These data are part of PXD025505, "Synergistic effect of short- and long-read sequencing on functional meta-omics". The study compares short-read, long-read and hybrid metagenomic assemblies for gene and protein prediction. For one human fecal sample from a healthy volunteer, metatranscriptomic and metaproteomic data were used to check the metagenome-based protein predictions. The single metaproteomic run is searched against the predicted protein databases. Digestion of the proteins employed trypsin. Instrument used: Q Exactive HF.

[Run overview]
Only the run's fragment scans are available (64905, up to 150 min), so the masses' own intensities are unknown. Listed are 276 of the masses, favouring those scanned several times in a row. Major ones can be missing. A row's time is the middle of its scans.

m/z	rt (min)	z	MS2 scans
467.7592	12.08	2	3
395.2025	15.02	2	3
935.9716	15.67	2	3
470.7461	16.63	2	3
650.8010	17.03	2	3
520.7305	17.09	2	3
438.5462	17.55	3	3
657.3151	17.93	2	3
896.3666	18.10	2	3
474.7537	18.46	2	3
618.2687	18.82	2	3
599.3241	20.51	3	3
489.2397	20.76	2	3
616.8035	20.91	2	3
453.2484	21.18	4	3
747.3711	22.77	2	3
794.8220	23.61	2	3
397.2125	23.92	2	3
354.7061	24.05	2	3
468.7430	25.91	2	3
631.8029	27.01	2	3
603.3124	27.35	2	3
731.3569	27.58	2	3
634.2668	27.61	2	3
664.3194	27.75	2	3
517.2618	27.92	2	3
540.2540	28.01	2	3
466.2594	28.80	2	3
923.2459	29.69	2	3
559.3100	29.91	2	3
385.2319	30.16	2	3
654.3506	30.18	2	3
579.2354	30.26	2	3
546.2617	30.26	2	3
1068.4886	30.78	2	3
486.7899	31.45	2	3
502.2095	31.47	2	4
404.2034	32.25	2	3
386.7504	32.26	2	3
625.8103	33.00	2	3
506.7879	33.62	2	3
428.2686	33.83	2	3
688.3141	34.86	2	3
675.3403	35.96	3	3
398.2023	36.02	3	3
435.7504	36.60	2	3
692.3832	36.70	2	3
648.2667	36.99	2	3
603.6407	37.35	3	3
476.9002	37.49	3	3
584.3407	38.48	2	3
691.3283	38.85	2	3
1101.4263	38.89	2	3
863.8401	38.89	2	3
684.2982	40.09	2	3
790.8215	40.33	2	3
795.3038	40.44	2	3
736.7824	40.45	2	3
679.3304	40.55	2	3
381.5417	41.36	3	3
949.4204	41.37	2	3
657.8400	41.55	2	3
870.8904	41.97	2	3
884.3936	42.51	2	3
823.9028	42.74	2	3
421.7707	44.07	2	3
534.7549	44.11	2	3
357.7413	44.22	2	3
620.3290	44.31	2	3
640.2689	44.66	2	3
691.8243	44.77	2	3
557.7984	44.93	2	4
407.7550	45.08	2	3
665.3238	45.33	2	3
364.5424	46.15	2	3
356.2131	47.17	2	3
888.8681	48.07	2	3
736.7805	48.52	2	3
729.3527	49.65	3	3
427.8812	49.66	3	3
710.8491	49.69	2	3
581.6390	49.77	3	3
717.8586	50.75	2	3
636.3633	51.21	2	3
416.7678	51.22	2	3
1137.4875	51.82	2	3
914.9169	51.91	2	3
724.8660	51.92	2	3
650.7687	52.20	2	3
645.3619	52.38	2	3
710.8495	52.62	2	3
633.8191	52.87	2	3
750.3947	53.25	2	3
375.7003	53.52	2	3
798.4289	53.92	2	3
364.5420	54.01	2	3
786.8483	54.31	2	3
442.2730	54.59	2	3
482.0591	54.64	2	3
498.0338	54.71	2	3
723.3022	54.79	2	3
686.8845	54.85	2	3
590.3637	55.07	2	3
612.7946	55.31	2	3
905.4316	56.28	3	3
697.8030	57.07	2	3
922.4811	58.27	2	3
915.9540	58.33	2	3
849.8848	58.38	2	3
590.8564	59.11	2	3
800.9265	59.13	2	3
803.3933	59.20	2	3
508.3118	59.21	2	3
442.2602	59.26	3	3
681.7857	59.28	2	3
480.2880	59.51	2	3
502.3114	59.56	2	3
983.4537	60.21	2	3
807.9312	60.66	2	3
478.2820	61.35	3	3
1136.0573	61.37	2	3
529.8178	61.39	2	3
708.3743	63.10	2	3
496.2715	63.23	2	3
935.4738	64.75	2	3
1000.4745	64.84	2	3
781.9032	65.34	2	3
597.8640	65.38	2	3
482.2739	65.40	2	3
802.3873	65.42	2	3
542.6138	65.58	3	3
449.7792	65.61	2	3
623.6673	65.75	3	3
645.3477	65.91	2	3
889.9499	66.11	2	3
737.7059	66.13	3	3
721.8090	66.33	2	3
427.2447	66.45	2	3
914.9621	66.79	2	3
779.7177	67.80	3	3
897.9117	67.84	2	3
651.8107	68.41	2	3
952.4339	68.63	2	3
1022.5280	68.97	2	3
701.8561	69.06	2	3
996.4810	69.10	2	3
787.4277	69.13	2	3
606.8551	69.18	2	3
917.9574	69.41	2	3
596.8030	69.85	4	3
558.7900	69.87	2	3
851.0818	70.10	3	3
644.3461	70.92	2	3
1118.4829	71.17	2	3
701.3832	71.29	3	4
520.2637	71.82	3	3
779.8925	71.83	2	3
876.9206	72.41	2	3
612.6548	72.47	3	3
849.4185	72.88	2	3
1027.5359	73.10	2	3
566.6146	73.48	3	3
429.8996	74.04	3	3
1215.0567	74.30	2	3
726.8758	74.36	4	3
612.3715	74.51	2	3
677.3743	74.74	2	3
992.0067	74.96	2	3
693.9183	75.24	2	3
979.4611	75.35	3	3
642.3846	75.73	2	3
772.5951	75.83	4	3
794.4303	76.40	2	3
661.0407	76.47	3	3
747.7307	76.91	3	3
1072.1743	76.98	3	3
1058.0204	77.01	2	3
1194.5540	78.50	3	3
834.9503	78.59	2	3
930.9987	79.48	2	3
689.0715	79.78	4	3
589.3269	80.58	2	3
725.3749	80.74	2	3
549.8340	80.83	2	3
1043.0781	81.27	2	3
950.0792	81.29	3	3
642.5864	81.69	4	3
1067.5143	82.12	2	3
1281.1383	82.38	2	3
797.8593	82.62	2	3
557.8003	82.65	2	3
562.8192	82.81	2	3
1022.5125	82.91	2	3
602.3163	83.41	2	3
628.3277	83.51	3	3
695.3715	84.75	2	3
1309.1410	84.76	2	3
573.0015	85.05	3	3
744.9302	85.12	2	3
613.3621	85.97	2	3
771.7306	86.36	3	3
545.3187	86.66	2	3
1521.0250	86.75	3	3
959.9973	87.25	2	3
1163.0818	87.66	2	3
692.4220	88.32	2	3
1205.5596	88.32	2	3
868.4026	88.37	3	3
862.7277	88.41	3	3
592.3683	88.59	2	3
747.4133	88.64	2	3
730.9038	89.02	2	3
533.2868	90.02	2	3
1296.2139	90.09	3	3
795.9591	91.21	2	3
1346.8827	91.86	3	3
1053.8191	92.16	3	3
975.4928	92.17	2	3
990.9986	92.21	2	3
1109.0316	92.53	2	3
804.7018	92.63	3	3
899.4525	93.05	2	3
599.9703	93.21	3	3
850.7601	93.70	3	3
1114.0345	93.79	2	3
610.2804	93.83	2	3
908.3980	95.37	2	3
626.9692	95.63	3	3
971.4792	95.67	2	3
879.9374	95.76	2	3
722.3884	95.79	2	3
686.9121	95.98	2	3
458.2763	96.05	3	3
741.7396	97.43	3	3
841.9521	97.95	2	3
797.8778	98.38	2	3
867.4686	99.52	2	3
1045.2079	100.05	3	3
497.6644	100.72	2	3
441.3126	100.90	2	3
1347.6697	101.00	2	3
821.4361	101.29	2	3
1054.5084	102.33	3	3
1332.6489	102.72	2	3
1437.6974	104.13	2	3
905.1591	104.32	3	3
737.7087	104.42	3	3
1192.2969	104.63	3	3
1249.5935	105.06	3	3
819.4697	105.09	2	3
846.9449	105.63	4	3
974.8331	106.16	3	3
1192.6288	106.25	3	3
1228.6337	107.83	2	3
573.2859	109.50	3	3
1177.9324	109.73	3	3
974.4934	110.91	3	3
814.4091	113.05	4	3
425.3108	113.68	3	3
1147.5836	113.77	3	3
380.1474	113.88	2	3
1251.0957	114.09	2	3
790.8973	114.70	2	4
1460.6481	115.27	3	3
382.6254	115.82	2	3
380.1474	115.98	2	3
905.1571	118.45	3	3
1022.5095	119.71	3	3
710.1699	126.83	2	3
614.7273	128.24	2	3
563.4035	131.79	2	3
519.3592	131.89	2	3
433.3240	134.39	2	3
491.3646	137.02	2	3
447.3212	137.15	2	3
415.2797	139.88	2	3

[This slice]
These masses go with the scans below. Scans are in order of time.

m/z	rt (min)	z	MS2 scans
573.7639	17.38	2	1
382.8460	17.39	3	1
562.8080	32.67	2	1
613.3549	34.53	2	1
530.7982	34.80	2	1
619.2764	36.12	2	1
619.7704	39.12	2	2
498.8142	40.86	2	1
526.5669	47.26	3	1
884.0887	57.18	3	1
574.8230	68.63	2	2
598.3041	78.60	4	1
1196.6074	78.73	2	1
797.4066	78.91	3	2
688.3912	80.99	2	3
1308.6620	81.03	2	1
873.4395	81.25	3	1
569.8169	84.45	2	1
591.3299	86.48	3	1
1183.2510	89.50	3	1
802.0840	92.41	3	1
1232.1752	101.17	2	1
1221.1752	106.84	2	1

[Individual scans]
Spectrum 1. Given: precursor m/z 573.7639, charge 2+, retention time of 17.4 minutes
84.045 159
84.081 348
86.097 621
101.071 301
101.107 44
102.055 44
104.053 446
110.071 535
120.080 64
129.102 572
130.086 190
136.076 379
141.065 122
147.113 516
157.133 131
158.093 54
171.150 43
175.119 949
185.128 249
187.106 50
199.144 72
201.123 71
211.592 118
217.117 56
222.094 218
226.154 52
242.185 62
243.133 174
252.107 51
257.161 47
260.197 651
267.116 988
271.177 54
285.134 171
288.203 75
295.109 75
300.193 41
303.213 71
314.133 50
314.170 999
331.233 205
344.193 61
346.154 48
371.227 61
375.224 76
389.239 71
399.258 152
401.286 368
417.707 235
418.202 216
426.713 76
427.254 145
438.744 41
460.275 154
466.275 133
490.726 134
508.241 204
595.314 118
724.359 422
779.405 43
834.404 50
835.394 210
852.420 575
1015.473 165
Plausible peptides:
* MYQEEYKR (99%)
Marked peaks:
- 267.116: a2
- 175.119: y1
- 852.420: y6
- 104.053: imm. M
- 724.359: y5
- 136.076: imm. Y
- 84.081: imm. K-NH3
- 101.071: imm. Q
- 417.707: y6-H2O^2+
- 418.202: y6-NH3^2+
- 835.394: y6-NH3
- 508.241: y7^2+
- 1015.473: y7
- 84.045: imm. E-H2O
- 466.275: y3
- 595.314: y4
- 426.713: y6^2+
- 295.109: b2
- 303.213: y2
- 158.093: y1-NH3
- 834.404: y6-H2O
- 102.055: imm. E
- 101.107: imm. K

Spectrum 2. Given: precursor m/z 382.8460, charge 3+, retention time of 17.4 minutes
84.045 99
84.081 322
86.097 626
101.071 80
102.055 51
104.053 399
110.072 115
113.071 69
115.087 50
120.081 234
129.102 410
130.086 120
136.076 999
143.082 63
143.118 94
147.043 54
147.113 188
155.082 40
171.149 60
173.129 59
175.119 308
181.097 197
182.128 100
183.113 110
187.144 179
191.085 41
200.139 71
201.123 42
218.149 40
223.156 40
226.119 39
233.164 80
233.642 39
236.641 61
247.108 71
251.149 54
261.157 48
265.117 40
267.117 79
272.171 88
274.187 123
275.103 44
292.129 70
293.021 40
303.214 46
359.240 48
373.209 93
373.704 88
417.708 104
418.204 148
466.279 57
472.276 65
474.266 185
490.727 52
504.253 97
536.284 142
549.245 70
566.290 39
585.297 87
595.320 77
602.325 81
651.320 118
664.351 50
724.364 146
Same neutral mass as scan 1, in a different charge state and at about the same time. Shared peaks include that scan's y1, y2, y3, y4 and y5.
Plausible peptides:
* MYQEEYKR (99%)
Marked peaks:
- 136.076: imm. Y
- 104.053: imm. M
- 84.081: imm. K-NH3
- 175.119: y1
- 418.204: y6-NH3^2+
- 724.364: y5
- 417.708: y6-H2O^2+
- 84.045: imm. E-H2O
- 101.071: imm. Q
- 267.117: a2
- 595.320: y4
- 466.279: y3
- 102.055: imm. E
- 303.214: y2
- 233.642: y3^2+

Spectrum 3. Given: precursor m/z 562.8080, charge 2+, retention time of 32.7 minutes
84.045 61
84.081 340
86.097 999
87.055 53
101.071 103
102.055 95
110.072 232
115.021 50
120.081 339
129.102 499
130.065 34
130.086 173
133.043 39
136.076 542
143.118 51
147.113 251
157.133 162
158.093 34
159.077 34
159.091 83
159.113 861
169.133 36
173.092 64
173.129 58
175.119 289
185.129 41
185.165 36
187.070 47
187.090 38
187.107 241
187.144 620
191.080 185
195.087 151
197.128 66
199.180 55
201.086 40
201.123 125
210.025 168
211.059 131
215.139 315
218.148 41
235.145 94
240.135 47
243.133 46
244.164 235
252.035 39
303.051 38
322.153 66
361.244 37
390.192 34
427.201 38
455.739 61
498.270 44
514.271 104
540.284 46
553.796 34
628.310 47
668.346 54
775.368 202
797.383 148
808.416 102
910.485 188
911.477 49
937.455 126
Plausible peptides:
* TIIEQLHDR (99%)
Marked peaks:
- 86.097: imm. L/I
- 187.144: a2
- 215.139: b2
- 175.119: y1
- 110.072: imm. H
- 910.485: y7
- 797.383: y6
- 101.071: imm. Q
- 102.055: imm. E
- 197.128: b2-H2O
- 455.739: y7^2+
- 84.045: imm. E-H2O
- 668.346: y5
- 540.284: y4
- 427.201: y3
- 158.093: y1-NH3
- 553.796: precursor-H2O^2+
- 390.192: y6-H2O^2+

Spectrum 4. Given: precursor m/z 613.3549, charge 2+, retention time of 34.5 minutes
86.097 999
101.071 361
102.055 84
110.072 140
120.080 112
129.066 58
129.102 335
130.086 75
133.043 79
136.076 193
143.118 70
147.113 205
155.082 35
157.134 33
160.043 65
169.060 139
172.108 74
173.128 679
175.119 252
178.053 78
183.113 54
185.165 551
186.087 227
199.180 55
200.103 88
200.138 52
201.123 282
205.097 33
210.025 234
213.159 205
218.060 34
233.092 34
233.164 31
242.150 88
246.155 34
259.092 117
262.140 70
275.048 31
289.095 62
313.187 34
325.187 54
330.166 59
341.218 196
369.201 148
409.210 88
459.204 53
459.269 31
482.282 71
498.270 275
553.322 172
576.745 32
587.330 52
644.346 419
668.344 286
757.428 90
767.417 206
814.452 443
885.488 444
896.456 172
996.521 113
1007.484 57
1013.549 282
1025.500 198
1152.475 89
Plausible peptides:
* VIQAGLGQNVAR (99%)
Marked peaks:
- 86.097: imm. L/I
- 185.165: a2
- 885.488: y9
- 814.452: y8
- 644.346: y6
- 101.071: imm. Q
- 1013.549: y10
- 175.119: y1
- 213.159: b2
- 341.218: b3
- 996.521: y10-NH3
- 757.428: y7
- 242.150: int. AGL
- 587.330: y5
- 246.155: y2
- 313.187: int. IQA
- 459.269: y4

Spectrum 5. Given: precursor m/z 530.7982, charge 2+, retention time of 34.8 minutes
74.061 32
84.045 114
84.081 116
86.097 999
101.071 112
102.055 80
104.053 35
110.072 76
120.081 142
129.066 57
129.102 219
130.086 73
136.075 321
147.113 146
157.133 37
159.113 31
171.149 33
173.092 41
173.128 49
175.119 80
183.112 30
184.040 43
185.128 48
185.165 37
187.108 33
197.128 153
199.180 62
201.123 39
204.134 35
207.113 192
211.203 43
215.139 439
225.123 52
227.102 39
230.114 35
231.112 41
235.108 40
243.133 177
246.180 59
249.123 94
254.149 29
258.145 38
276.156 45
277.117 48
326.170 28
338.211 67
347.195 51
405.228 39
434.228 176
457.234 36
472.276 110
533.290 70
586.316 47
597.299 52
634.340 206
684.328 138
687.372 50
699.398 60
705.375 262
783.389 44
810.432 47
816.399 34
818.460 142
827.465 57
Plausible peptides:
* EIIATVSAEK (99%)
Marked peaks:
- 86.097: imm. L/I
- 215.139: a2
- 705.375: y7
- 129.102: y1-H2O
- 634.340: y6
- 243.133: b2
- 434.228: y4
- 147.113: y1
- 818.460: y8
- 84.081: imm. K-NH3
- 84.045: imm. E-H2O
- 102.055: a1
- 130.086: y1-NH3
- 533.290: y5
- 338.211: b3-H2O
- 225.123: b2-H2O
- 347.195: y3
- 687.372: y7-H2O
- 173.128: int. TV-CO
- 185.128: int. IA
- 276.156: y2
- 173.092: int. AT
- 201.123: int. TV
- 258.145: y2-H2O
- 157.133: int. IA-CO
- 187.108: int. VS
- 74.061: imm. T
- 159.113: int. VS-CO
- 183.112: int. TV-H2O

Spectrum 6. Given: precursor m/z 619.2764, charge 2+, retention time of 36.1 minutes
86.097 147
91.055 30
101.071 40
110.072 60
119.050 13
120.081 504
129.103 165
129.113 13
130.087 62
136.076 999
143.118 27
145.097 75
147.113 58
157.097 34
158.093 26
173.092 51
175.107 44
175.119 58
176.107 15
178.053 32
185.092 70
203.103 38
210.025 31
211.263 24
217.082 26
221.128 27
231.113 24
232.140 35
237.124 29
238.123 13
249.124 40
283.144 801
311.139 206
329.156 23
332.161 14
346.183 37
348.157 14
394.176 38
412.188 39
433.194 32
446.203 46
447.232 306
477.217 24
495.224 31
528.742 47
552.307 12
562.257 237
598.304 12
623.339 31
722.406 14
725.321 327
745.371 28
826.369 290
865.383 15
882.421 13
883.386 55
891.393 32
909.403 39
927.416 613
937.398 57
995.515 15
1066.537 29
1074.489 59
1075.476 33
Plausible peptides:
* YFTTYDTNGR (99%)
Marked peaks:
- 136.076: imm. Y
- 283.144: a2
- 927.416: y8
- 120.081: imm. F
- 725.321: y6
- 447.232: y4
- 826.369: y7
- 562.257: y5
- 311.139: b2
- 185.092: int. TT-H2O
- 1074.489: y9
- 175.119: y1
- 528.742: y9-H2O^2+
- 175.107: int. TT-CO
- 249.124: int. FT
- 412.188: b3
- 909.403: y8-H2O
- 203.103: int. TT
- 394.176: b3-H2O
- 346.183: y3
- 232.140: y2
- 495.224: b4-H2O
- 221.128: int. FT-CO
- 158.093: y1-NH3
- 217.082: int. DT
- 231.113: int. FT-H2O
- 329.156: y3-NH3
- 129.113: imm. R

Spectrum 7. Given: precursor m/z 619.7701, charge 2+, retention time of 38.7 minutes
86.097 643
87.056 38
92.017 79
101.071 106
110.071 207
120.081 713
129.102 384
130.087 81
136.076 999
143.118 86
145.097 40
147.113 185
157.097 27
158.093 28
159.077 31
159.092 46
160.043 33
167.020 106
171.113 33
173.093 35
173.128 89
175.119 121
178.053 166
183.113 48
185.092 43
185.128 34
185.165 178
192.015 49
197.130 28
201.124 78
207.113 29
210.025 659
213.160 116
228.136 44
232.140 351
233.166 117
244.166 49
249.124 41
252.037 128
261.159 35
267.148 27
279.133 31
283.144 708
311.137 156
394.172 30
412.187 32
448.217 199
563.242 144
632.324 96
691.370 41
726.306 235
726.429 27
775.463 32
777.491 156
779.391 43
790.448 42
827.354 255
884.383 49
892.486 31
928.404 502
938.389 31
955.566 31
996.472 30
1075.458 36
Against scan 6, this peptide measures about 0.99 Da heavier. Recurring here: that scan's b2, b3, y1 and y2. Moved by the same mass: that scan's y4 to 448.217, y5 to 563.242, y6 to 726.306, y7 to 827.354, y8 to 928.404.
Plausible peptides:
* YFTTYDTN[+0.9840]GR (99%)
Marked peaks:
- 136.076: imm. Y
- 120.081: imm. F
- 283.144: a2
- 928.404: y8
- 232.140: y2
- 827.354: y7
- 726.306: y6
- 448.217: y4
- 311.137: b2
- 563.242: y5
- 175.119: y1
- 249.124: int. FT
- 412.187: b3
- 394.172: b3-H2O
- 158.093: y1-NH3

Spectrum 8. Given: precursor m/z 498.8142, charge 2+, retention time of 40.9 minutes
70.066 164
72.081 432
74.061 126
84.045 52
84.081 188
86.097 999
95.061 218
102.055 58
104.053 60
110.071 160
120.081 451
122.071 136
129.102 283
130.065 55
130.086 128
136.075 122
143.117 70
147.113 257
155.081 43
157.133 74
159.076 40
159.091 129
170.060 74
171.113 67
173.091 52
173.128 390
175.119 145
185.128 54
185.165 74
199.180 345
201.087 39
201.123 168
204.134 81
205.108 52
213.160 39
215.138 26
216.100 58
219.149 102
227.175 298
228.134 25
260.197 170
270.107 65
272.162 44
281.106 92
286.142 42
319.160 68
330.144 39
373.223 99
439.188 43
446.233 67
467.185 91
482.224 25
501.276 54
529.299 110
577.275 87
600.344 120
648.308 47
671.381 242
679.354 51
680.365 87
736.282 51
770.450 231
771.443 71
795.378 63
Plausible peptides:
* LLVAVQPTR (99%)
Marked peaks:
- 86.097: imm. L/I
- 72.081: imm. V
- 199.180: a2
- 227.175: b2
- 671.381: y6
- 770.450: y7
- 70.066: imm. P
- 175.119: y1
- 74.061: imm. T
- 600.344: y5
- 501.276: y4
- 84.045: imm. Q-NH3

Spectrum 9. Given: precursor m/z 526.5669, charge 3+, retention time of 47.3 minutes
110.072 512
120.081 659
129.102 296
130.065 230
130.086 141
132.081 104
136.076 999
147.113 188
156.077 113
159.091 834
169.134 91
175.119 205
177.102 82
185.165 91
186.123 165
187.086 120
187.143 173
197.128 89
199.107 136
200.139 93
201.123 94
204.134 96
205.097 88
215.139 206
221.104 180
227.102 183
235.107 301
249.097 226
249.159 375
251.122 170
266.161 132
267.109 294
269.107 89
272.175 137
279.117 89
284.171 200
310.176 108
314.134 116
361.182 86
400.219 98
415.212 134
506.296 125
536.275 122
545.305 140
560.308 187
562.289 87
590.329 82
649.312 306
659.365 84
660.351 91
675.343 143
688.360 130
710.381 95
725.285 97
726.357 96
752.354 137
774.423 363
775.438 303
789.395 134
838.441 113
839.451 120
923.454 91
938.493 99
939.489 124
Plausible peptides:
* EHPESYWSFMHK (99%)
Marked peaks:
- 136.076: imm. Y
- 159.091: imm. W
- 120.081: imm. F
- 110.072: imm. H
- 649.312: y5
- 129.102: y1-H2O
- 267.109: b2
- 249.097: b2-H2O
- 284.171: y2
- 147.113: y1
- 130.086: y1-NH3
- 415.212: y3
- 266.161: y2-H2O
- 314.134: int. PES
- 725.285: b6-H2O

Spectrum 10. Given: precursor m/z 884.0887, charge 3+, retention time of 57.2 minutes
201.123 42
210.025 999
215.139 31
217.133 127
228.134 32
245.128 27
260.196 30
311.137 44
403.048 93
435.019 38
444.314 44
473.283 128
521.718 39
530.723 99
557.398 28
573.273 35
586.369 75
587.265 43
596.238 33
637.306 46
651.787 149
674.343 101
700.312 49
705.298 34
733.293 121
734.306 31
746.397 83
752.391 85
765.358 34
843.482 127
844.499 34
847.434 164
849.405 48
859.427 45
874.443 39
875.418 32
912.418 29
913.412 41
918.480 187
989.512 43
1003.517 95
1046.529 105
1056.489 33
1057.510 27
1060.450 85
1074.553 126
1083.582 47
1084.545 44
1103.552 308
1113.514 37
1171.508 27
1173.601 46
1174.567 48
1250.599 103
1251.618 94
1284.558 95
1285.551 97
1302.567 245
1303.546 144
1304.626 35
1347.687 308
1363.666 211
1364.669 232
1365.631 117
Plausible peptides:
* NETHNHPTEIEPFGGAATC[+57.0215]LGGAIR isolated at M+1 (65%)
* NETHNHPTEIEPFGGAATC[+57.0215]IGGAIR isolated at M+1 (30%)
Marked peaks (best match):
- 1103.552: y12
- 1347.687: y14
- 1302.567: b11
- 918.480: y9
- 847.434: y8
- 651.787: b11^2+
- 473.283: y5
- 217.133: int. PF-CO
- 733.293: b6
- 1046.529: y11
- 674.343: y14^2+
- 530.723: b9^2+
- 1285.551: b11-NH3
- 1284.558: b11-H2O
- 1060.450: b9
- 746.397: y7
- 586.369: y6
- 700.312: b12^2+
- 1084.545: y21^2+
- 989.512: y10
- 587.265: b10^2+
- 521.718: b9-H2O^2+
- 596.238: b5
- 228.134: int. LGG
- 245.128: int. PF

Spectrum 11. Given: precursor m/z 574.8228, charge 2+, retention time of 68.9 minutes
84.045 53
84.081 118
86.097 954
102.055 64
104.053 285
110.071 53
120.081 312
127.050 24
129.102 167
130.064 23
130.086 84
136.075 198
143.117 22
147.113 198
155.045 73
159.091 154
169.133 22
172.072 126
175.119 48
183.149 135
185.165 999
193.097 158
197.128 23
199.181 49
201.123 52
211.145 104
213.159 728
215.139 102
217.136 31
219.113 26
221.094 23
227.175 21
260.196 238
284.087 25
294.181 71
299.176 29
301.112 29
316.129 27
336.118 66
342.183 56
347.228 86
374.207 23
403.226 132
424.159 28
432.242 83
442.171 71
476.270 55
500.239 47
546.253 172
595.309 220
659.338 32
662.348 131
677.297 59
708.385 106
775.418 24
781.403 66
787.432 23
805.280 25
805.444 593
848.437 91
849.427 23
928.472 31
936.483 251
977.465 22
Plausible peptides:
* VIMPLYGDLK (99%)
Marked peaks:
- 185.165: a2
- 86.097: imm. L/I
- 213.159: b2
- 805.444: y7
- 104.053: imm. M
- 936.483: y8
- 260.196: y2
- 595.309: y5
- 147.113: y1
- 136.075: imm. Y
- 546.253: int. PLYGD
- 129.102: y1-H2O
- 193.097: int. YG-CO
- 183.149: int. PL-CO
- 403.226: y7^2+
- 84.081: imm. K-NH3
- 708.385: y6
- 211.145: int. PL
- 130.086: y1-NH3
- 432.242: y4
- 336.118: int. YGD
- 342.183: int. IMP
- 659.338: int. PLYGDL
- 374.207: int. PLY
- 221.094: int. YG
- 787.432: y7-H2O

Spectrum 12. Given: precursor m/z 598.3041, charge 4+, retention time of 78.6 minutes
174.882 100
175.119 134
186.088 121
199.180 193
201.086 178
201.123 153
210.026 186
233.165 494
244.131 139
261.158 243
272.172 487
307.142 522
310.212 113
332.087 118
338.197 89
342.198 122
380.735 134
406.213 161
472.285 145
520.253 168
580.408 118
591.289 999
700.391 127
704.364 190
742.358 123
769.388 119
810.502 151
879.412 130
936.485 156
Plausible peptides:
* FIIHGFIDKGEENWLANVC[+57.0215]K (90%)
Marked peaks:
- 591.289: y5
- 307.142: y2
- 233.165: a2
- 261.158: b2
- 520.253: y4
- 406.213: y3
- 742.358: b13-NH3^2+
- 186.088: int. AN

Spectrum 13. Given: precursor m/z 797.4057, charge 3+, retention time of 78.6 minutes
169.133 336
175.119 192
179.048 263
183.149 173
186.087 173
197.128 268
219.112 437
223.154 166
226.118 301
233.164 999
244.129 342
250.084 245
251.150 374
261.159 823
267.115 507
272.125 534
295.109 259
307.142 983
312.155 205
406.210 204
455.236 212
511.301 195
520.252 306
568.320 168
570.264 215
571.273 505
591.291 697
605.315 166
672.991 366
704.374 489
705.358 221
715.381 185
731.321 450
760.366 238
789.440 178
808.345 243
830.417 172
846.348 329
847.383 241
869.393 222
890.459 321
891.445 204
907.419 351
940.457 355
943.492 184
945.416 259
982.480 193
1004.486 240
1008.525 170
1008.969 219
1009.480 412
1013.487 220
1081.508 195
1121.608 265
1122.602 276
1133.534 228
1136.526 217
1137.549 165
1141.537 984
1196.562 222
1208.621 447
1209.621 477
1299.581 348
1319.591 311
The same neutral mass as scan 12, in a different charge state and at about the same time. Shared peaks include scan 12's b2, y2, y3, y4 and y5.
Plausible peptides:
* FIIHGFIDKGEENWLANVC[+57.0215]K (99%)
Marked peaks:
- 233.164: a2
- 307.142: y2
- 261.159: b2
- 591.291: y5
- 704.374: y6
- 672.991: y17^3+
- 940.457: y16^2+
- 890.459: y7
- 1319.591: y11
- 520.252: y4
- 1004.486: y8
- 1133.534: y9
- 1008.969: y17^2+
- 455.236: int. IHGF
- 406.210: y3
- 891.445: b15-H2O^2+
- 511.301: b4
- 715.381: b6
- 943.492: b8
- 568.320: b5

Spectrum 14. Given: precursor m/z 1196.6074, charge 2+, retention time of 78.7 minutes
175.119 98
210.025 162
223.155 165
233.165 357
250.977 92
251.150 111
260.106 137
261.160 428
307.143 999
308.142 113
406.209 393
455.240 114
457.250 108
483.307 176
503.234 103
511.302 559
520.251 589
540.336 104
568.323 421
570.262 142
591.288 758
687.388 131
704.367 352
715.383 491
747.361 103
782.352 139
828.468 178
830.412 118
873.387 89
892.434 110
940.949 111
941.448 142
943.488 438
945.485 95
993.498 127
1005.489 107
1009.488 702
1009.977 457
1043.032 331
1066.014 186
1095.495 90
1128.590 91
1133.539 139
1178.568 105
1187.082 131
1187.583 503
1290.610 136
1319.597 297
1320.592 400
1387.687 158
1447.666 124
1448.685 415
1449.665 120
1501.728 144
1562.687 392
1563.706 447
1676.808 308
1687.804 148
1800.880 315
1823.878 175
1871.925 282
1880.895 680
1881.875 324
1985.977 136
Plausible peptides:
* FIIHGFIDKGEEN[+0.9840]WLANVC[+57.0215]K isolated at M+1 (90%)
Marked peaks:
- 307.143: y2
- 591.288: y5
- 1009.488: y17^2+
- 1880.895: y16
- 520.251: y4
- 511.302: b4
- 1187.583: precursor-NH3^2+
- 715.383: b6
- 1563.706: y13
- 943.488: b8
- 261.160: b2
- 568.323: b5
- 1448.685: y12
- 1320.592: y11
- 406.209: y3
- 233.165: a2
- 704.367: y6
- 1043.032: b18^2+
- 1800.880: b15
- 1676.808: y14
- 1871.925: b16
- 1066.014: y18^2+
- 828.468: b7
- 483.307: a4
- 1823.878: y15
- 223.155: int. IH-CO
- 1687.804: b14
- 1501.728: b13
- 941.448: y16^2+ isotope
- 782.352: y13^2+
- 260.106: int. VC[+57.0215]
- 1985.977: b17
- 1187.082: precursor-H2O^2+
- 993.498: b17^2+
- 455.240: int. IHGF
- 940.949: y16^2+
- 251.150: int. IH
- 892.434: b15-NH3^2+
- 1005.489: y8
- 503.234: y4-NH3

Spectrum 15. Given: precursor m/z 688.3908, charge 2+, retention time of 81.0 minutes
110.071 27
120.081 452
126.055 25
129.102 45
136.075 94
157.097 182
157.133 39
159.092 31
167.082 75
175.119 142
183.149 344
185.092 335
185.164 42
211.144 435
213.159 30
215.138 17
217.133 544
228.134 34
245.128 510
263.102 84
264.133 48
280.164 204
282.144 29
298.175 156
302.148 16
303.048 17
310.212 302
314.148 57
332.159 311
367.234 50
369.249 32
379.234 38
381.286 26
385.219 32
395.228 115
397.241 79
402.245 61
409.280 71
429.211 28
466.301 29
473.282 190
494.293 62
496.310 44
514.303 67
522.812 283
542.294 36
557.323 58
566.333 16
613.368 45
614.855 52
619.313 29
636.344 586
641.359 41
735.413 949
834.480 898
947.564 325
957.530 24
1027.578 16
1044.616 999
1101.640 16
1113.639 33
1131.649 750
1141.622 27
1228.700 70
Plausible peptides:
* FPSPLVVYANIR (99%)
Marked peaks:
- 1044.616: y9
- 735.413: y6
- 834.480: y7
- 1131.649: y10
- 636.344: y5
- 217.133: a2
- 245.128: b2
- 120.081: imm. F
- 211.144: int. PL
- 183.149: int. PL-CO
- 185.092: int. PS
- 947.564: y8
- 332.159: b3
- 310.212: int. PLV
- 522.812: y9^2+
- 280.164: int. SPL-H2O
- 473.282: y4
- 157.097: int. PS-CO
- 298.175: int. SPL
- 175.119: y1
- 395.228: int. PSPL
- 136.075: imm. Y
- 397.241: int. SPLV
- 167.082: int. PS-H2O
- 409.280: int. PLVV
- 1228.700: y11
- 514.303: y9-NH3^2+
- 494.293: int. PSPLV
- 402.245: y3
- 557.323: y10-H2O^2+
- 314.148: b3-H2O
- 614.855: y11^2+
- 264.133: int. PSP-H2O
- 613.368: a6
- 185.164: int. LV-CO
- 641.359: b6
- 542.294: b5
- 228.134: int. NI
- 1113.639: y10-H2O
- 385.219: y3-NH3
- 213.159: int. LV
- 282.144: int. PSP
- 619.313: y5-NH3
- 429.211: b4
- 566.333: y10^2+

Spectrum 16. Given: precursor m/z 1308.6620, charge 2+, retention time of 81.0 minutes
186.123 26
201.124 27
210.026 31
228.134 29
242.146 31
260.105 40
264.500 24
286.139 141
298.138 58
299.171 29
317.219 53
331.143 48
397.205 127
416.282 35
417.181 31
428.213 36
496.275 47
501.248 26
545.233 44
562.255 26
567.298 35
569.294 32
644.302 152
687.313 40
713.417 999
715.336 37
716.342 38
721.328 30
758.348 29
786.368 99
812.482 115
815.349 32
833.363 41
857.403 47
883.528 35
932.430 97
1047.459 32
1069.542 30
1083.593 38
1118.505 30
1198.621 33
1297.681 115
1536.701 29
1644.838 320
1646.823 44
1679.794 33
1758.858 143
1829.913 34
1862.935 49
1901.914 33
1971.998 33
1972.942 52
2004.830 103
Plausible peptides:
* DVAMQVAAANPSYVDEAAVPAEVVAK isolated at M+1 (99%)
Marked peaks:
- 713.417: y7
- 1644.838: y16
- 644.302: b6
- 1758.858: y17
- 286.139: b3
- 397.205: int. VPAE
- 812.482: y8
- 1297.681: y13
- 786.368: b8
- 298.138: int. PAE
- 317.219: y3
- 331.143: int. AMQ
- 857.403: b9
- 496.275: int. PAEVV
- 545.233: b5
- 260.105: int. MQ
- 716.342: b7 isotope
- 1083.593: y11
- 715.336: b7
- 883.528: y9
- 416.282: y4
- 1829.913: y18
- 1198.621: y12
- 1971.998: y20
- 417.181: b4
- 242.146: int. VAA
- 299.171: int. QVA
- 228.134: int. QV
- 201.124: y2-NH3

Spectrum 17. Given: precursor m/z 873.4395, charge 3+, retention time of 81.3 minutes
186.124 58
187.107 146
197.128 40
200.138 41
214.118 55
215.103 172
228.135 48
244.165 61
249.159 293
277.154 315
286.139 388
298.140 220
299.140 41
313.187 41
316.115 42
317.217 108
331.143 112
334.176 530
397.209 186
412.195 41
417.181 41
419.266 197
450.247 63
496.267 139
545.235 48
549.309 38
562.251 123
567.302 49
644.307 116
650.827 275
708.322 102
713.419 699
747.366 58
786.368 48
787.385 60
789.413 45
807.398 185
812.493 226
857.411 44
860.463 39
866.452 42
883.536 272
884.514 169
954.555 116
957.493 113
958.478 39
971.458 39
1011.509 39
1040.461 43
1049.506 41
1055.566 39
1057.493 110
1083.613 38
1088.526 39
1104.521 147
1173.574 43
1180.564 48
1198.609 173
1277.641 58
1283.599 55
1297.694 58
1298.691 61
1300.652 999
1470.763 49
Plausible peptides:
* DVAMQVAAANPSYVDEAAVPAEVVAK isolated at M+3 (95%)
Marked peaks:
- 713.419: y7
- 286.139: b3
- 883.536: y9
- 812.493: y8
- 298.140: int. PAE
- 397.209: int. VPAE
- 1198.609: y12
- 215.103: b2
- 187.107: a2
- 562.251: int. PSYVD
- 644.307: b6
- 954.555: y10
- 331.143: int. AMQ
- 317.217: y3
- 1298.691: y13 isotope
- 1297.694: y13
- 214.118: int. AAA
- 786.368: b8
- 545.235: b5
- 857.411: b9
- 866.452: precursor-H2O^3+
- 316.115: int. DEA
- 313.187: int. VAAA
- 417.181: b4
- 200.138: y2-H2O
- 971.458: b10
- 1083.613: y11

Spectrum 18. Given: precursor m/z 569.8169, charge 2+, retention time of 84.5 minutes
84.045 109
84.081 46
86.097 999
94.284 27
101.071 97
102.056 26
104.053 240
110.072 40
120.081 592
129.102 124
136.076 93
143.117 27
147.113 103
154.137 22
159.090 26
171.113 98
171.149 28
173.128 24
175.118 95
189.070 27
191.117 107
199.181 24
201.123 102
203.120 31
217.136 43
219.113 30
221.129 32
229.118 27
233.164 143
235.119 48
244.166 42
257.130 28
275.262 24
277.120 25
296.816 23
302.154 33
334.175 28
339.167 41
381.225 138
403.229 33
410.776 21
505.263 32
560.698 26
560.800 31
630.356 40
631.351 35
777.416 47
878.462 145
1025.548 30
Plausible peptides:
* LFTFNILDR (80%)
* something else (20%)
Marked peaks:
- 86.097: imm. L/I
- 120.081: imm. F
- 878.462: y7
- 233.164: a2
- 201.123: int. LD-CO
- 175.118: y1
- 777.416: y6
- 630.356: y5
- 403.229: y3
- 560.800: precursor-H2O^2+
- 1025.548: y8
- 229.118: int. LD

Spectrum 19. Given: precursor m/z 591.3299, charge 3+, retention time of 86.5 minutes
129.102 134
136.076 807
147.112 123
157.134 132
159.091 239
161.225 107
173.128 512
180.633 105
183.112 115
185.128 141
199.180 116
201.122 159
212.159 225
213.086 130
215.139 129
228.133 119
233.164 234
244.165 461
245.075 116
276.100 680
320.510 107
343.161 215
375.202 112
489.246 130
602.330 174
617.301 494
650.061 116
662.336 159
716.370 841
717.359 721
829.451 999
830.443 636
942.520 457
Plausible peptides:
* TFRPDVLLLDINMPK (99%)
Marked peaks:
- 829.451: b7
- 716.370: b6
- 717.359: y6
- 830.443: y7
- 617.301: b5
- 244.165: y2
- 343.161: int. DIN
- 602.330: y5
- 129.102: y1-H2O
- 213.086: int. PD
- 489.246: y4
- 147.112: y1
- 228.133: int. IN
- 375.202: y3

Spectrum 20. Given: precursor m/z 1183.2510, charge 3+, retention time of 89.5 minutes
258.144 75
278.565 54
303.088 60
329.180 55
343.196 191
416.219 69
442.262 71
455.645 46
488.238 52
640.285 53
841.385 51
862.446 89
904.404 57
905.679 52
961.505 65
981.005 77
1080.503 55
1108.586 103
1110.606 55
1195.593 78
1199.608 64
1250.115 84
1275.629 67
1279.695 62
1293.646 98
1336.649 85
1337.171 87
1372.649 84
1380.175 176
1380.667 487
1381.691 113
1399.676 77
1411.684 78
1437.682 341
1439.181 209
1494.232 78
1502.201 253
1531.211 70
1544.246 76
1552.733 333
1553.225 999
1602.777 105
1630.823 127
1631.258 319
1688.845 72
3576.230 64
Plausible peptides:
* TAIGVTEDSSSTC[+57.0215]YLRPETAQGIFVNFANIQR isolated at M+2 (90%)
Marked peaks:
- 1553.225: y27^2+ isotope
- 1380.667: y24^2+ isotope
- 1437.682: y25^2+
- 1552.733: y27^2+
- 1502.201: y26^2+
- 343.196: b4
- 1380.175: y24^2+
- 1108.586: y9
- 862.446: y7
- 1336.649: y23^2+
- 981.005: y17^2+
- 1399.676: b26^2+
- 1544.246: y27-NH3^2+
- 258.144: int. GVT
- 442.262: b5
- 961.505: y8

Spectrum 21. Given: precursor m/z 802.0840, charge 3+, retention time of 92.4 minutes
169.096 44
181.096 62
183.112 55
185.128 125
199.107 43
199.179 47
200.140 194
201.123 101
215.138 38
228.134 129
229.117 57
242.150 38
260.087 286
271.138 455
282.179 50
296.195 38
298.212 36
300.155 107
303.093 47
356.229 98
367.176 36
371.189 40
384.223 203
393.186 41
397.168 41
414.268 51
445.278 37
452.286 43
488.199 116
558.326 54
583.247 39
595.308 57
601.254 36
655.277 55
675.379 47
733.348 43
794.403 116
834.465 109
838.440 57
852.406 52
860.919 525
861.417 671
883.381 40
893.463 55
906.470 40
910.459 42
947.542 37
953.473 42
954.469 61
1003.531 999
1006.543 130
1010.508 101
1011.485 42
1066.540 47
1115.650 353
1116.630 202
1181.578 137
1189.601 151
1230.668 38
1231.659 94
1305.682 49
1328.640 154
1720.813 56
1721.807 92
Plausible peptides:
* GVNLISVPGTHFDLDYFGGPGIK isolated at M+1 (99%)
Marked peaks:
- 861.417: y16^2+ isotope
- 860.919: y16^2+
- 271.138: b3
- 384.223: b4
- 1328.640: y12
- 1181.578: y11
- 1010.508: y19^2+
- 356.229: a4
- 1721.807: y16 isotope
- 954.469: y9 isotope
- 838.440: y8
- 1720.813: y16
- 655.277: int. PGTHFD
- 852.406: y16-NH3^2+
- 414.268: y4
- 675.379: y7
- 1066.540: y10
- 733.348: y13^2+
- 910.459: y17^2+
- 953.473: y9
- 393.186: int. PGTH

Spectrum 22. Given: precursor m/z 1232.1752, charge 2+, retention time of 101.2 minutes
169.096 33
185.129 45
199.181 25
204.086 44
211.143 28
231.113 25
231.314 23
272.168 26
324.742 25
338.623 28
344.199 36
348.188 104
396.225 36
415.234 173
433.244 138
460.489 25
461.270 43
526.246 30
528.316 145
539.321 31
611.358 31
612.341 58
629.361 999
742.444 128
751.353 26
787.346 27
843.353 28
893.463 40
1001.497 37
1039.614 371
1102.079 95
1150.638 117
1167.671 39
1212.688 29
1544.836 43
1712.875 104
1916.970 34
Plausible peptides:
* AIFTIADGETYIQPSLIPALNSK isolated at M+1 (90%)
Marked peaks:
- 629.361: y6
- 1039.614: y10
- 415.234: b4-H2O
- 528.316: b5-H2O
- 433.244: b4
- 742.444: y7
- 1150.638: y11-NH3
- 348.188: y3
- 185.129: b2
- 461.270: y4
- 1167.671: y11
- 1001.497: b10-H2O
- 396.225: int. PALN
- 169.096: int. PA
- 211.143: int. IP

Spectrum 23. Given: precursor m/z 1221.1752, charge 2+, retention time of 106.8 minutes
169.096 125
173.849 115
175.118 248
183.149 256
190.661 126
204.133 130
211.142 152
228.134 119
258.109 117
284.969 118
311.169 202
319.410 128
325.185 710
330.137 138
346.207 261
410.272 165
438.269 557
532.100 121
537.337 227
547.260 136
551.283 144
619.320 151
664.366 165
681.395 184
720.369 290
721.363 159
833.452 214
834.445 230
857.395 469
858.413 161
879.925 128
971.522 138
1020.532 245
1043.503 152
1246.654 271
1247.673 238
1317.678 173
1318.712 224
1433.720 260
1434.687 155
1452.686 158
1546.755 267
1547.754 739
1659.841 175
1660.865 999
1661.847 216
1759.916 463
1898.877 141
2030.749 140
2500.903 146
Plausible peptides:
* SGVPLNLVIN[+0.9840]DAGGLSVLTSWAAGK isolated at M+1 (90%)
Marked peaks:
- 1660.865: y17
- 1547.754: y16
- 325.185: int. PLN
- 438.269: int. PLNL
- 1759.916: y18
- 720.369: y7
- 346.207: y4
- 537.337: int. PLNLV
- 833.452: y8
- 681.395: b7
- 664.366: b7-NH3
- 619.320: y6
- 551.283: b6-NH3
- 204.133: y2
- 228.134: int. GGL

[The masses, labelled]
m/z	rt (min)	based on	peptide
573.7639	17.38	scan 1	MYQEEYKR
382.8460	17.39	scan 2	MYQEEYKR
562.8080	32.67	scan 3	TIIEQLHDR
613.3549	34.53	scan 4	VIQAGLGQNVAR
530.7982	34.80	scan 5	EIIATVSAEK
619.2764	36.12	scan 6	YFTTYDTNGR
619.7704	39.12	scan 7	YFTTYDTN[+0.9840]GR
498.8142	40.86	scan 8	LLVAVQPTR
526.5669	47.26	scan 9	EHPESYWSFMHK
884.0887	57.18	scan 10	NETHNHPTEIEPFGGAATC[+57.0215]LGGAIR isolated at M+1 (I or L uncertain)
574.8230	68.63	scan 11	VIMPLYGDLK
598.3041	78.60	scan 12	FIIHGFIDKGEENWLANVC[+57.0215]K
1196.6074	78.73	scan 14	FIIHGFIDKGEEN[+0.9840]WLANVC[+57.0215]K isolated at M+1
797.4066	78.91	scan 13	FIIHGFIDKGEENWLANVC[+57.0215]K
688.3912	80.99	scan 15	FPSPLVVYANIR
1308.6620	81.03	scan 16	DVAMQVAAANPSYVDEAAVPAEVVAK isolated at M+1
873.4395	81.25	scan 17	DVAMQVAAANPSYVDEAAVPAEVVAK isolated at M+3
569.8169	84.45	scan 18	LFTFNILDR (uncertain)
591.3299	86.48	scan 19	TFRPDVLLLDINMPK
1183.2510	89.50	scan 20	TAIGVTEDSSSTC[+57.0215]YLRPETAQGIFVNFANIQR isolated at M+2
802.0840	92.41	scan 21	GVNLISVPGTHFDLDYFGGPGIK isolated at M+1
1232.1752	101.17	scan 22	AIFTIADGETYIQPSLIPALNSK isolated at M+1
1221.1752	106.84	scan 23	SGVPLNLVIN[+0.9840]DAGGLSVLTSWAAGK isolated at M+1